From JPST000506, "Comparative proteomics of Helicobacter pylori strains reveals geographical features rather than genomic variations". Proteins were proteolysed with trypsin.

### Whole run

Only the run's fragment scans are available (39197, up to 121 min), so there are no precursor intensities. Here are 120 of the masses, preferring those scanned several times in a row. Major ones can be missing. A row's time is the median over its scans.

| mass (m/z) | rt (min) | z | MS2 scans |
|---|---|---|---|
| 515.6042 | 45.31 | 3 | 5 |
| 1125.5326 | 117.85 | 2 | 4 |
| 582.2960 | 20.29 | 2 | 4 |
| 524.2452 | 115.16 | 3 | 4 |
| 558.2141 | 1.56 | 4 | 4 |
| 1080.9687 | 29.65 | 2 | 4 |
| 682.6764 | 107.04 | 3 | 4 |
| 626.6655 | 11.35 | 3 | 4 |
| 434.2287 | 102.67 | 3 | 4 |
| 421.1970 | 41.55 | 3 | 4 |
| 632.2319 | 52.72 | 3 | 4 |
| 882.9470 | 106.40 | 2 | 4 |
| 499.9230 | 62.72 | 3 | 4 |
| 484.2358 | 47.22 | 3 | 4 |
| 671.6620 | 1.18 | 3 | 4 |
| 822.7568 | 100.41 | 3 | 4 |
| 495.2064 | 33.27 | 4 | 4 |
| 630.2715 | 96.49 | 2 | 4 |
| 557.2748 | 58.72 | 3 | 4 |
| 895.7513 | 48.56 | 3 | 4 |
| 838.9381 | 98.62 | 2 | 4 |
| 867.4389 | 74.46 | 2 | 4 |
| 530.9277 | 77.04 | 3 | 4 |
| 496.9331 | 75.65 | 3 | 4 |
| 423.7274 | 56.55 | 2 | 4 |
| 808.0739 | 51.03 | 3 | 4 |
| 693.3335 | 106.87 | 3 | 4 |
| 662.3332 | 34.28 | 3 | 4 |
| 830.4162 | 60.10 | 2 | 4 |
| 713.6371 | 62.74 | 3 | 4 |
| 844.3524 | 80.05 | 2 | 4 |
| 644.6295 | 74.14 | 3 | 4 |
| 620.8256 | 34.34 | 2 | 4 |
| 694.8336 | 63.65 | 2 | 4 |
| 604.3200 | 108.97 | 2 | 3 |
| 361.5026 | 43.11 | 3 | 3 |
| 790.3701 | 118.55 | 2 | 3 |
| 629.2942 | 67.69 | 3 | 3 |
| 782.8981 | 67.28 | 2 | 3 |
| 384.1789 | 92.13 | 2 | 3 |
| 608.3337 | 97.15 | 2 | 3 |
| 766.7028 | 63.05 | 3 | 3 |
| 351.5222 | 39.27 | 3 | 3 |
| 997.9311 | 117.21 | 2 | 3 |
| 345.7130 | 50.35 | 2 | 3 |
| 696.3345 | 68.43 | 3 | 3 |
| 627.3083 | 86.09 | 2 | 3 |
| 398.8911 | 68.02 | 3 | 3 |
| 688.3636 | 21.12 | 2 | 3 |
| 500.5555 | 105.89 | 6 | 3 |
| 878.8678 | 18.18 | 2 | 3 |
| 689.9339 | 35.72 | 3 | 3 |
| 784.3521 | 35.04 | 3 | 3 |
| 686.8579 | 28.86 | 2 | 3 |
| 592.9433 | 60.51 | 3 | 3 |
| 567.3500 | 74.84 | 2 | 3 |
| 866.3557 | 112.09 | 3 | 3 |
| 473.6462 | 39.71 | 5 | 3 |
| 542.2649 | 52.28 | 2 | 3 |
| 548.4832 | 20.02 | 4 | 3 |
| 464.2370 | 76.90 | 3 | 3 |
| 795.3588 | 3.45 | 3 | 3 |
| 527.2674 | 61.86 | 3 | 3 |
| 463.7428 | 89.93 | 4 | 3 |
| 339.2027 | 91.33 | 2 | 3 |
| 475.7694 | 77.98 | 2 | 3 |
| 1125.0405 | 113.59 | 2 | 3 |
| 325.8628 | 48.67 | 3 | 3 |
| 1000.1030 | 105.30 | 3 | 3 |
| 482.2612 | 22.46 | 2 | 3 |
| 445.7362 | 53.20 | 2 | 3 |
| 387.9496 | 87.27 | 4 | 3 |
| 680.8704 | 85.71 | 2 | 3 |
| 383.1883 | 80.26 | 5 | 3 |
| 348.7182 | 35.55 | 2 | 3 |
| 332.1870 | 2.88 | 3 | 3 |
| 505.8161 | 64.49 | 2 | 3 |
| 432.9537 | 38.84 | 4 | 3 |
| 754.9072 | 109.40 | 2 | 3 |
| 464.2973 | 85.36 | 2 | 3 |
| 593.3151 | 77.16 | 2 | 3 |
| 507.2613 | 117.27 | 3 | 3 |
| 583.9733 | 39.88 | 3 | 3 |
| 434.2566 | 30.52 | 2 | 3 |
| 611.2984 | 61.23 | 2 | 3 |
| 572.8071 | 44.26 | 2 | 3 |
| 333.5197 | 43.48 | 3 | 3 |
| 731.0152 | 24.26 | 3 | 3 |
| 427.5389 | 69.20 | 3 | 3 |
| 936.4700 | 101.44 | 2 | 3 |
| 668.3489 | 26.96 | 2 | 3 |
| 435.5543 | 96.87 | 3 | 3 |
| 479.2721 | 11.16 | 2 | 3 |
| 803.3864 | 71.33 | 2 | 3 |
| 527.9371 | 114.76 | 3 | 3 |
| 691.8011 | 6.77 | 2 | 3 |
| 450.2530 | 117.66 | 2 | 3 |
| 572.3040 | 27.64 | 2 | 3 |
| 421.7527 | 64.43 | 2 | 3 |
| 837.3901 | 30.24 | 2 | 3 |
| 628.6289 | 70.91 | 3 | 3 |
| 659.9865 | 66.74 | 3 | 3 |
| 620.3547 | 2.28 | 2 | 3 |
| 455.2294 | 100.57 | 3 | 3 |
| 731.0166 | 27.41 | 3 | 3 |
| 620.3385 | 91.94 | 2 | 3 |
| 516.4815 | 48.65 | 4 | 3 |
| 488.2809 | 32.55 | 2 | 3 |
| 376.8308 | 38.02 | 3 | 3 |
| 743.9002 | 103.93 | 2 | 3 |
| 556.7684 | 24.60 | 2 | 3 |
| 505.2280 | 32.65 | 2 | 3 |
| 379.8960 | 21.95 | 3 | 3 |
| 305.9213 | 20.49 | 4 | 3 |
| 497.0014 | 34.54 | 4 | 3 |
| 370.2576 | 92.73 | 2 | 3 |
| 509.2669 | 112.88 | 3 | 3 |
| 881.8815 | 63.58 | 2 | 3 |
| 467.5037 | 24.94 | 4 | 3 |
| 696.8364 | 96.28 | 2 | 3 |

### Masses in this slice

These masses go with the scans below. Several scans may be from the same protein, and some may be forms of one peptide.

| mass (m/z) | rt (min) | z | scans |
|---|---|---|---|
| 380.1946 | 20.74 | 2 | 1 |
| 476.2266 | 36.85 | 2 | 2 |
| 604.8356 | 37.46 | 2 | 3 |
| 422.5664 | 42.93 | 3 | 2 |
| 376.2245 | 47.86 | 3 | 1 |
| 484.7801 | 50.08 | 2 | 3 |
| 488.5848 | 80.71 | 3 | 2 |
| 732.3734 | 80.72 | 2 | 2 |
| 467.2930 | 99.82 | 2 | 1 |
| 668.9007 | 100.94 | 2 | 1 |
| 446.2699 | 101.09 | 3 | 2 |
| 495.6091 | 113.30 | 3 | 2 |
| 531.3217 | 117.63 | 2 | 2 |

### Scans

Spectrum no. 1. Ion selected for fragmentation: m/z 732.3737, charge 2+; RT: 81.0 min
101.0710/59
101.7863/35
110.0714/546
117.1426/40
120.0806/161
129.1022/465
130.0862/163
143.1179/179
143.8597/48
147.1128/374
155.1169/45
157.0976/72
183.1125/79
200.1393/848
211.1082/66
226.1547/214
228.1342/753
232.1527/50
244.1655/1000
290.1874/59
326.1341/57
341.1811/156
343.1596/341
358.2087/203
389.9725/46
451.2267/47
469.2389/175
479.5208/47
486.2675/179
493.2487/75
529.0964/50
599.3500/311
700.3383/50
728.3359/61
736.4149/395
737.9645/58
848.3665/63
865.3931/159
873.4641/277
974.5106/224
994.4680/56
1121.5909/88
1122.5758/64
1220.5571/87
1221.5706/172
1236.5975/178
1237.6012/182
Fragment assignments:
147.1128,y1 +K
244.1655,y2 +P
358.2087,y3 +N
486.2675,y4 +Q
599.3500,y5 +I
736.4149,y6 +H
873.4641,y7 +H
974.5106,y8 +T
1121.5909,y9 +F
1236.5975,y10 +D
228.1342,b2 +NL
343.1596,b3 +D
728.3359,b6 +FTH
865.3931,b7 +H
129.1022,y1-H2O
130.0862,y1-NH3
226.1547,y2-H2O
341.1811,y3-NH3
469.2389,y4-NH3
211.1082,b2-NH3
326.1341,b3-NH3
848.3665,b7-NH3
200.1393,a2
700.3383,a6
493.2487,internal HIQN
101.0710,imm Q
110.0714,imm H
120.0806,imm F
1237.6012,y10 M+1
Likeliest peptide: NLDFTHHIQNPK
Certainty: firm, 99%
Other candidates: none
Protein: a variant or close relative of Chemotaxis protein (BB451_00780, A0AB73QR87)

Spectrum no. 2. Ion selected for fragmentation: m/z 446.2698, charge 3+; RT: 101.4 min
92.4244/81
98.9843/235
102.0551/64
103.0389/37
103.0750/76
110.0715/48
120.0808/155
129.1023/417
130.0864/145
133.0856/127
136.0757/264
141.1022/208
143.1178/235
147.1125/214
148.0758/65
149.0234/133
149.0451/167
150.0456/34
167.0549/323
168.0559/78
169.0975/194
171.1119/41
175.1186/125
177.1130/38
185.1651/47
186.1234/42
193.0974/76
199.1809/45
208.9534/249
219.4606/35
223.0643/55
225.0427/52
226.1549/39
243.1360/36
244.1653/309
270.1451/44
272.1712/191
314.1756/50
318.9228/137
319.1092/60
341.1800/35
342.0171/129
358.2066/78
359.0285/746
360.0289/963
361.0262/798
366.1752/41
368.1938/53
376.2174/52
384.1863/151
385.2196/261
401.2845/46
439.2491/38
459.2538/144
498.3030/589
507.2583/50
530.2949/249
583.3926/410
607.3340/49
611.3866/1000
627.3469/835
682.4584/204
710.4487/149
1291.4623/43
Fragment assignments:
147.1125,y1 +K
244.1653,y2 +P
358.2066,y3 +N
459.2538,y4 +T
530.2949,y5 +A
627.3469,y6 +P
314.1756,y6++
385.2196,b3 +RVE
498.3030,b4 +L
611.3866,b5 +L
710.4487,b6 +V
129.1023,y1-H2O
130.0864,y1-NH3
226.1549,y2-H2O
341.1800,y3-NH3
120.0808,b2-NH3++
368.1938,b3-NH3
583.3926,a5
682.4584,a6
270.1451,internal PAT
384.1863,internal PATN
102.0551,imm E
Likeliest peptide: RVELLVPATNPK
Certainty: firm, 99%
Other candidates: none
Protein: Polyphosphate kinase (ppk, A0AB74KKS7)

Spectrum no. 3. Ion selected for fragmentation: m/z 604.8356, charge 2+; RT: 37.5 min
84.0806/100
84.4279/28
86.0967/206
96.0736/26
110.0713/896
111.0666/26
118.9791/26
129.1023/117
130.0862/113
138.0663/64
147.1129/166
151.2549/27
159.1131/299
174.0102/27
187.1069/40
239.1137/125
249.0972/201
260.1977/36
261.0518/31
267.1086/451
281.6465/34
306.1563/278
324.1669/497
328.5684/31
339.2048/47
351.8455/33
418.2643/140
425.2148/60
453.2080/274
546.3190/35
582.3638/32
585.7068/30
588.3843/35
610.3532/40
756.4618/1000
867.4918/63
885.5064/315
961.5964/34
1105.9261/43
Fragment assignments:
147.1129,y1 +K
260.1977,y2 +I
418.2643,y4 +TG
546.3190,y5 +Q
756.4618,y7 +PL
885.5064,y8 +E
187.1069,b2 +SV
324.1669,b3 +H
453.2080,b4 +E
129.1023,y1-H2O
130.0862,y1-NH3
867.4918,y8-H2O
306.1563,b3-H2O
159.1131,a2
425.2148,a4
239.1137,internal HE-CO
249.0972,internal HE-H2O
267.1086,internal HE
339.2048,internal PLQ
610.3532,internal PLQTGI
84.0806,imm K-NH3
86.0967,imm L/I
110.0713,imm H
Likeliest peptide: SVHEPLQTGIK
Certainty: firm, 99%
Other candidates: none
Protein: ATP synthase subunit alpha (atpA, P55987)

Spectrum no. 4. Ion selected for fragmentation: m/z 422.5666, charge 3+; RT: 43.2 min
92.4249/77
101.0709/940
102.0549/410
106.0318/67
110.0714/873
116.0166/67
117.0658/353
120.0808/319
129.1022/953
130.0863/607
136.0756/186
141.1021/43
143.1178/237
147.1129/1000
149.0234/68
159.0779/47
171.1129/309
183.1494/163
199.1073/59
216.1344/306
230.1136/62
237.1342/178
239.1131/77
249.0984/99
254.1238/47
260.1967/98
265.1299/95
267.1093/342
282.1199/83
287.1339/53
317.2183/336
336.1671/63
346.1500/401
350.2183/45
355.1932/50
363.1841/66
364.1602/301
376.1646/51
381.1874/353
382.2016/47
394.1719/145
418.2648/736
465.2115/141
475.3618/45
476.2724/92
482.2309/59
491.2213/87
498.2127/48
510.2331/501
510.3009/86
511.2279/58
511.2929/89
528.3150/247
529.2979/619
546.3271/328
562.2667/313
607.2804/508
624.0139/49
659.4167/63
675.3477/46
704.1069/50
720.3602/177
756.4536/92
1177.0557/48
Against scan 3, this peptide measures about 57.02 Da heavier. The peaks in common include that scan's y1, y2, y4, y5 and y7. Shifted by that mass: that scan's b3 to 381.1874, b4 to 510.2331.
Fragment assignments:
147.1129,y1 +K
260.1967,y2 +I
317.2183,y3 +G
418.2648,y4 +T
546.3271,y5 +Q
659.4167,y6 +L
756.4536,y7 +P
381.1874,b3 +(+57.02)-SVH
510.2331,b4 +E
607.2804,b5 +P
720.3602,b6 +L
129.1022,y1-H2O
130.0863,y1-NH3
528.3150,y5-H2O
529.2979,y5-NH3
363.1841,b3-H2O
117.0658,a1
216.1344,a2
143.1178,internal GI-CO
159.0779,internal TG
171.1129,internal GI
230.1136,internal QT
237.1342,internal VH
239.1131,internal HE-CO
249.0984,internal HE-H2O
267.1093,internal HE
287.1339,internal QTG
346.1500,internal HEP-H2O
364.1602,internal HEP
101.0709,imm Q
102.0549,imm E
110.0714,imm H
Likeliest peptide: (+57.02)-SVHEPLQTGIK
Certainty: tentative, 55%
Other candidates: SVH(+57.02)EPLQTGIK - speculative, 15%
The doubt is over which residue is modified.
Protein: ATP synthase subunit alpha (atpA, P55987), if the peptide is right

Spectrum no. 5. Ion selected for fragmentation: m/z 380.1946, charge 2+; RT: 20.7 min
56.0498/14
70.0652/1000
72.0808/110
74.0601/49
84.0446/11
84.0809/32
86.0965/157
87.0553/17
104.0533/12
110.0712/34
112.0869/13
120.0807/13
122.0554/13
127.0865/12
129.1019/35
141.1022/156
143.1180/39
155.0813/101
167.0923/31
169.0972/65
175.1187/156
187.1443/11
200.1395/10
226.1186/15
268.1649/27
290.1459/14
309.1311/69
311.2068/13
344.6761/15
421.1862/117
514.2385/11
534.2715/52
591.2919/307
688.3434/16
Fragment assignments:
175.1187,y1 +R
290.1459,y2 +D
421.1862,y3 +M
534.2715,y4 +I
591.2919,y5 +G
688.3434,y6 +P
344.6761,y6++
169.0972,b2 +AP
226.1186,b3 +G
141.1022,a2
127.0865,internal PG-CO
155.0813,internal PG
268.1649,internal PGI
70.0652,imm P
86.0965,imm L/I
104.0533,imm M
112.0869,imm R-NH3
Likeliest peptide: APGIMDR
Certainty: firm, 99%
Other candidates: none
Protein: ATP synthase subunit alpha (atpA, P55987)

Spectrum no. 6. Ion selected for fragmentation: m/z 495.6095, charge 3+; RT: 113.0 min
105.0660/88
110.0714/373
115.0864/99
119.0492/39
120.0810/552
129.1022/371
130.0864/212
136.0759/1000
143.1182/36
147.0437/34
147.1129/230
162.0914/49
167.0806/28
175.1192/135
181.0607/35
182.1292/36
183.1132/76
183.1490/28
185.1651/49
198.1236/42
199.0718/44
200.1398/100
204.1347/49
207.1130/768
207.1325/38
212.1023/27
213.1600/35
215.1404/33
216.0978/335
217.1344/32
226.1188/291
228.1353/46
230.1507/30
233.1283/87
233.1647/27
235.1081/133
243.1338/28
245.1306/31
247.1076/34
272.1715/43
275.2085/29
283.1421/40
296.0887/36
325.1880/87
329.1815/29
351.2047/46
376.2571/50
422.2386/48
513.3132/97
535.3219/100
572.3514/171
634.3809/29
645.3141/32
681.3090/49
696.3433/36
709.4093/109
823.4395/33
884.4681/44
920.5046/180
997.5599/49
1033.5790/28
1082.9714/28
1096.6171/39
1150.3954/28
Fragment assignments:
147.1129,y1 +K
275.2085,y2 +K
376.2571,y3 +T
513.3132,y4 +H
884.4681,y7 +EEI
997.5599,y8 +L
1096.6171,y9 +V
129.1022,y1-H2O
130.0864,y1-NH3
233.1283,a2
325.1880,internal PQV
110.0714,imm H
136.0759,imm Y
Likeliest peptide: YPQVLEEIHTKK
Certainty: firm, 99%
Other candidates: none
Protein: ATP synthase subunit alpha (atpA, P55987)

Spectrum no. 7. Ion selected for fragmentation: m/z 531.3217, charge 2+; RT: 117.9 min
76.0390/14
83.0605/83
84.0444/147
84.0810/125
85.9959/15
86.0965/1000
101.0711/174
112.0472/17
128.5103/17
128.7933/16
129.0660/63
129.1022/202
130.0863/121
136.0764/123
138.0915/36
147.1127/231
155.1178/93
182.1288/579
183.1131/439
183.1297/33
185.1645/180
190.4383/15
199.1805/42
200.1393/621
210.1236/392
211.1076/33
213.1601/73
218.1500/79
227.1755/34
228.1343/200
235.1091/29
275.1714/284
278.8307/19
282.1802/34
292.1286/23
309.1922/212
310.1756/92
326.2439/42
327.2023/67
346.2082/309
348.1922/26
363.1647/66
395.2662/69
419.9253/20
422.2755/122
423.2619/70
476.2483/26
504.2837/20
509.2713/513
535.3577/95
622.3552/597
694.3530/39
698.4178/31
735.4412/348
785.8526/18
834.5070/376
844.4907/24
Fragment assignments:
147.1127,y1 +K
218.1500,y2 +A
275.1714,y3 +G
346.2082,y4 +A
509.2713,y5 +Y
622.3552,y6 +I
735.4412,y7 +I
834.5070,y8 +V
228.1343,b2 +QV
327.2023,b3 +V
844.4907,b8
129.1022,y1-H2O
130.0863,y1-NH3
210.1236,b2-H2O
211.1076,b2-NH3
309.1922,b3-H2O
310.1756,b3-NH3
422.2755,b4-H2O
423.2619,b4-NH3
535.3577,b5-H2O
698.4178,b6-H2O
101.0711,a1
200.1393,a2
129.0660,internal AG
185.1645,internal VI-CO
199.1805,internal II-CO
213.1601,internal VI
227.1755,internal II
235.1091,internal YA
292.1286,internal YAG
326.2439,internal VII
348.1922,internal IYA
363.1647,internal YAGA
84.0444,imm Q-NH3
84.0810,imm K-NH3
86.0965,imm L/I
136.0764,imm Y
Likeliest peptide: QVVIIYAGAK
Certainty: firm, 99%
Other candidates: none
Protein: ATP synthase subunit alpha (atpA, P55987)

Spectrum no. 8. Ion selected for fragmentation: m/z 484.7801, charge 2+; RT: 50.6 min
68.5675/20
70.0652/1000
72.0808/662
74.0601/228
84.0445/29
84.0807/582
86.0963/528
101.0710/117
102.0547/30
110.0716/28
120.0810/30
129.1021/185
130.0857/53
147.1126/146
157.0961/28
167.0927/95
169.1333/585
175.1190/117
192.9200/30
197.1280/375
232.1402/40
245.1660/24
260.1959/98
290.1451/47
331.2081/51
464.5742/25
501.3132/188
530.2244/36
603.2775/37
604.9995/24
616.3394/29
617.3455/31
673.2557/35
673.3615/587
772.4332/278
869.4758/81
Fragment assignments:
175.1190,y1 +R
232.1402,y2 +G
331.2081,y3 +V
501.3132,y5 +AV
616.3394,y6 +D
673.3615,y7 +G
772.4332,y8 +V
869.4758,y9 +P
197.1280,b2 +VP
169.1333,a2
129.1021,internal VG-CO
157.0961,internal VG
70.0652,imm P
72.0808,imm V
Likeliest peptide: VPVGDAVVGR
Certainty: firm, 99%
Other candidates: none
Protein: ATP synthase subunit alpha (atpA, P55987)

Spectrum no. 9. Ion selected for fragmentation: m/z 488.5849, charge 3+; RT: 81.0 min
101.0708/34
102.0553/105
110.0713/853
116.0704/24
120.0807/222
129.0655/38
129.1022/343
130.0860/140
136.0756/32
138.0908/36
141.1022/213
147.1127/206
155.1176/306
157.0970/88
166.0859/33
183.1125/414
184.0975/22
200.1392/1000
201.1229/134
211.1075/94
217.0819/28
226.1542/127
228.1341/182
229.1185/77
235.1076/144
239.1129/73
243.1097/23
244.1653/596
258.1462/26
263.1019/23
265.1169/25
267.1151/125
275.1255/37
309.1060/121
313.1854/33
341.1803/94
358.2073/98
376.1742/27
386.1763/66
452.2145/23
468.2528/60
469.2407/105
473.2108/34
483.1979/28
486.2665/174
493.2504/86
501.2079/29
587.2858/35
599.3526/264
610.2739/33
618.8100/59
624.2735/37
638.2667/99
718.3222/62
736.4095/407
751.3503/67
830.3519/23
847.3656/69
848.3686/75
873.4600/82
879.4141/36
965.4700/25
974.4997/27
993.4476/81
The same neutral mass as scan 1, in a different charge state and at about the same time. The peaks in common include scan 1's b2, y1, y2, y3, y4, y5, y6 and y7.
Fragment assignments:
147.1127,y1 +K
244.1653,y2 +P
358.2073,y3 +N
486.2665,y4 +Q
599.3526,y5 +I
736.4095,y6 +H
873.4600,y7 +H
618.8100,y10++ +DFT
228.1341,b2 +NL
129.1022,y1-H2O
130.0860,y1-NH3
226.1542,y2-H2O
341.1803,y3-NH3
468.2528,y4-H2O
469.2407,y4-NH3
211.1075,b2-NH3
848.3686,b7-NH3
200.1392,a2
201.1229,internal LD-CO
229.1185,internal LD
235.1076,internal DF-CO
239.1129,internal TH
243.1097,internal QN
263.1019,internal DF
275.1255,internal HH
376.1742,internal THH
493.2504,internal HIQN
501.2079,internal DFTH
101.0708,imm Q
110.0713,imm H
120.0807,imm F
Likeliest peptide: NLDFTHHIQNPK
Certainty: firm, 99%
Other candidates: none
Protein: a variant or close relative of Chemotaxis protein (BB451_00780, A0AB73QR87)

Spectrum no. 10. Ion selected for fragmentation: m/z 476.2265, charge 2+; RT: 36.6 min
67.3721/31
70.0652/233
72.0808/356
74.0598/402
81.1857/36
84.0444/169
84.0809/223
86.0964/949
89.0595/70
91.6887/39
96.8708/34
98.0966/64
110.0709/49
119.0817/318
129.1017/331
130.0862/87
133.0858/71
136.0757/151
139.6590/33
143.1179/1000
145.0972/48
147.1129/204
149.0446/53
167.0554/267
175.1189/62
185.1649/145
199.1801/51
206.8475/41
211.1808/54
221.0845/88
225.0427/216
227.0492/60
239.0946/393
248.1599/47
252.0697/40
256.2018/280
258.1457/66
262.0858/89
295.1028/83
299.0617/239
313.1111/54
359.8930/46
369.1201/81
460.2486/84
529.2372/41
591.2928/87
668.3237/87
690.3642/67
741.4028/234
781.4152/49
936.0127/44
Fragment assignments:
147.1129,y1 +K
248.1599,y2 +T
591.2928,y5 +DDL
690.3642,y6 +V
262.0858,b2 +TC(+57.02)
129.1017,y1-H2O
130.0862,y1-NH3
74.0598,a1
72.0808,imm V
84.0809,imm K-NH3
86.0964,imm L/I
Likeliest peptide: TC(+57.02)VDDLTK
Certainty: good, 90%
Other candidates: none
Protein: Chemotaxis protein (BB451_00780, A0AB73QR87) (or a close relative)

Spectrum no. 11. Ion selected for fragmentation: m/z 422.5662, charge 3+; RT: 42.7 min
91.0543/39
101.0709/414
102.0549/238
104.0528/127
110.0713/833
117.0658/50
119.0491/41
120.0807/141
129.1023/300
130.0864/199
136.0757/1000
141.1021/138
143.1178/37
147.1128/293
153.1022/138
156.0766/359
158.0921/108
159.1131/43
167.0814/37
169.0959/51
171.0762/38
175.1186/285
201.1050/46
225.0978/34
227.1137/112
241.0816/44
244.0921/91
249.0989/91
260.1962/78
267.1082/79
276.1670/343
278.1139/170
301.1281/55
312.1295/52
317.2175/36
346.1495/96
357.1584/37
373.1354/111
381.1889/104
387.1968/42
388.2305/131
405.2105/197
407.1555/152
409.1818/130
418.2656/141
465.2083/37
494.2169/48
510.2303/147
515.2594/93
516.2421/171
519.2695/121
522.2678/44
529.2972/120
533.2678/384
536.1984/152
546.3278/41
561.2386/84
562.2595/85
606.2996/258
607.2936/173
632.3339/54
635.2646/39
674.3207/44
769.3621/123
Fragment assignments:
147.1128,y1 +K
260.1962,y2 +I
317.2175,y3 +G
159.1131,y3++
418.2656,y4 +T
546.3278,y5 +Q
381.1889,b3 +SVH(+57.02)
510.2303,b4 +E
129.1023,y1-H2O
130.0864,y1-NH3
529.2972,y5-NH3
169.0959,b2-H2O
101.0709,imm Q
102.0549,imm E
110.0713,imm H
Likeliest peptide: SVH(+57.02)EPLQTGIK
Certainty: tentative, 40%
Other candidates: (+57.02)-SVHEPLQTGIK - speculative, 30%
The doubt is over which residue is modified.
Protein: ATP synthase subunit alpha (atpA, P55987), if the peptide is right

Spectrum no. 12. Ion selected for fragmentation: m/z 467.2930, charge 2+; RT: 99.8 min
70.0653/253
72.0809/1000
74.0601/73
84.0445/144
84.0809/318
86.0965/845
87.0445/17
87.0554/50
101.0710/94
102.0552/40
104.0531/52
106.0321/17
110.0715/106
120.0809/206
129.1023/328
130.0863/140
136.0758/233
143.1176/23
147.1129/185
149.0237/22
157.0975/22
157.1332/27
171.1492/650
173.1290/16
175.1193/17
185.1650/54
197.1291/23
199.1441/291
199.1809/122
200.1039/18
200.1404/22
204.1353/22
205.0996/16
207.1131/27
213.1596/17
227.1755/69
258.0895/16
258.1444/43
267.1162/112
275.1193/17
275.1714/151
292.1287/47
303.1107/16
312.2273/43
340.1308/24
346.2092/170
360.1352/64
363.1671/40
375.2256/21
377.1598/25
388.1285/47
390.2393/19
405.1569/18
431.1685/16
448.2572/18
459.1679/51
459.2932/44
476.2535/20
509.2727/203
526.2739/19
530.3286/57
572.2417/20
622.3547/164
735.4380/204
Relative to scan 7, this peptide measures about 128.06 Da lighter. The peaks in common include that scan's y1, y3, y4, y5, y6 and y7. Shifted by that mass: scan 7's b3 to 199.1441 (b2 here).
Fragment assignments:
147.1129,y1 +K
275.1714,y3 +GA
346.2092,y4 +A
509.2727,y5 +Y
622.3547,y6 +I
735.4380,y7 +I
199.1441,b2 +VV
312.2273,b3 +I
129.1023,y1-H2O
130.0863,y1-NH3
200.1404,y2-H2O
258.1444,y3-NH3
171.1492,a2
185.1650,internal VI-CO
199.1809,internal II-CO
200.1039,internal AGA
213.1596,internal VI
227.1755,internal II
292.1287,internal YAG
363.1671,internal YAGA
390.2393,internal IIY
72.0809,imm V
84.0809,imm K-NH3
86.0965,imm L/I
136.0758,imm Y
Likeliest peptide: VVIIYAGAK
Certainty: firm, 99%
Other candidates: none
Protein: ATP synthase subunit alpha (atpA, P55987)

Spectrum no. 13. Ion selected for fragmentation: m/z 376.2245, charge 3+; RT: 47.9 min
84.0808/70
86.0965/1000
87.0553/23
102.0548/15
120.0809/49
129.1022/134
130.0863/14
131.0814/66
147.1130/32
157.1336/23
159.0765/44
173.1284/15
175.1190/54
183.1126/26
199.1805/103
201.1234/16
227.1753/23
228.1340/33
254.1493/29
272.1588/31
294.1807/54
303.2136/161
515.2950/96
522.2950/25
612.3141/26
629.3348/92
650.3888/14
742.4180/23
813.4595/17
Fragment assignments:
175.1190,y1 +R
303.2136,y2 +K
515.2950,y4 +PD
629.3348,y5 +N
742.4180,y6 +I
813.4595,y7 +A
227.1753,b2 +IL
612.3141,y5-NH3
199.1805,a2
131.0814,internal SA-CO
159.0765,internal SA
173.1284,internal LS-CO
183.1126,internal LS-H2O
201.1234,internal LS
228.1340,internal IN
254.1493,internal LSA-H2O
272.1588,internal LSA
84.0808,imm K-NH3
86.0965,imm L/I
87.0553,imm N
Likeliest peptide: ILSAINPDKR
Certainty: firm, 99%
Other candidates: none
Protein: Chemotaxis protein (BB451_00780, A0AB73QR87)

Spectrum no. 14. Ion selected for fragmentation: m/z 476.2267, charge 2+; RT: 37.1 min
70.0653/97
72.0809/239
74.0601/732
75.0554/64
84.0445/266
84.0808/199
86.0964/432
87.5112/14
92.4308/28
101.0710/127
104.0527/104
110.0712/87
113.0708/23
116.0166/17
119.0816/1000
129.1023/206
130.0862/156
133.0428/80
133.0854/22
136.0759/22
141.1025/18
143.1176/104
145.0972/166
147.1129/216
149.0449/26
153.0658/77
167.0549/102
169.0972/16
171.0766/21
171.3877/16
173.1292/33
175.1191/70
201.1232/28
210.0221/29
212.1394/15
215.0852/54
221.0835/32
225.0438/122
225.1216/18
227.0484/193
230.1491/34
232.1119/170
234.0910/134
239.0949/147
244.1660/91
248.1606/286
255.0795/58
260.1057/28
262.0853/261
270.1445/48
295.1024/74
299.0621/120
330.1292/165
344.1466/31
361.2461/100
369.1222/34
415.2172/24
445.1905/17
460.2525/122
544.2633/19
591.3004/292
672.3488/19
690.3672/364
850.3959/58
The same precursor as scan 10. The peaks in common include that scan's b2, y1, y2, y5 and y6.
Fragment assignments:
147.1129,y1 +K
248.1606,y2 +T
361.2461,y3 +L
591.3004,y5 +DD
690.3672,y6 +V
850.3959,y7 +C(+57.02)
262.0853,b2 +TC(+57.02)
129.1023,y1-H2O
130.0862,y1-NH3
230.1491,y2-H2O
672.3488,y6-H2O
74.0601,a1
234.0910,a2
232.1119,internal C(+57.02)V-CO
260.1057,internal C(+57.02)V
330.1292,internal VDD
344.1466,internal DDL
445.1905,internal DDLT
72.0809,imm V
84.0808,imm K-NH3
86.0964,imm L/I
133.0428,imm C(cam)
Likeliest peptide: TC(+57.02)VDDLTK
Certainty: firm, 99%
Other candidates: none
Protein: Chemotaxis protein (BB451_00780, A0AB73QR87) (or a close relative)

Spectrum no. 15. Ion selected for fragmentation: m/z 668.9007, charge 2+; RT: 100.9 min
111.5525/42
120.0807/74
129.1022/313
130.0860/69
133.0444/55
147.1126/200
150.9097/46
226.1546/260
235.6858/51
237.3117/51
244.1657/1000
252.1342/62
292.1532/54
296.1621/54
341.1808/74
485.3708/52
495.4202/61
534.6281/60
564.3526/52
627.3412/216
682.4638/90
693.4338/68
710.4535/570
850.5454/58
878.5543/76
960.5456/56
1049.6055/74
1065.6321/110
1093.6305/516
The same neutral mass as scan 2, in a different charge state and at about the same time. Recurring here: scan 2's b6, y1, y2 and y6.
Fragment assignments:
147.1126,y1 +K
244.1657,y2 +P
627.3412,y6
710.4535,b6
878.5543,b8 +PA
1093.6305,b10 +TN
129.1022,y1-H2O
130.0860,y1-NH3
226.1546,y2-H2O
341.1808,y3-NH3
693.4338,b6-NH3
682.4638,a6
850.5454,a8
1065.6321,a10
Likeliest peptide: RVELLVPATNPK
Certainty: good, 90%
Other candidates: none
Protein: Polyphosphate kinase (ppk, A0AB74KKS7)

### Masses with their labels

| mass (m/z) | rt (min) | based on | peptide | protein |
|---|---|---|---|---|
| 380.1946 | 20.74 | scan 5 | APGIMDR | atpA |
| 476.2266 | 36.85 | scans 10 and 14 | TC(+57.02)VDDLTK | Chemotaxis protein (A0AB73QR87) (or a close relative) |
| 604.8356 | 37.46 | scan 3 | SVHEPLQTGIK | atpA |
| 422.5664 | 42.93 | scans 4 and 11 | (+57.02)-SVHEPLQTGIK (uncertain) | atpA, if the peptide is right |
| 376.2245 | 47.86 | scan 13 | ILSAINPDKR | Chemotaxis protein (A0AB73QR87) |
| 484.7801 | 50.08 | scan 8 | VPVGDAVVGR | atpA |
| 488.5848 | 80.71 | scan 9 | NLDFTHHIQNPK | a variant or close relative of Chemotaxis protein (A0AB73QR87) |
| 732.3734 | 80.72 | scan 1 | NLDFTHHIQNPK | a variant or close relative of Chemotaxis protein (A0AB73QR87) |
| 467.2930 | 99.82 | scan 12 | VVIIYAGAK | atpA |
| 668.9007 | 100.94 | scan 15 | RVELLVPATNPK | ppk |
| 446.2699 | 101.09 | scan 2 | RVELLVPATNPK | ppk |
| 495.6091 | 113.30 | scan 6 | YPQVLEEIHTKK | atpA |
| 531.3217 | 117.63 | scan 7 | QVVIIYAGAK | atpA |

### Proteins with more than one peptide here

- Scans 1, 9, 10, 13 and 14: 3 peptides of Chemotaxis protein (BB451_00780, A0AB73QR87) or of its close relatives.
- Scans 3, 5, 6, 7, 8 and 12: 6 peptides of ATP synthase subunit alpha (atpA, P55987). These scans cover residues 98-107, 134-140, 142-152, 434-443 and 469-480 of its 503 residues. Scans 4 and 11 may belong here too.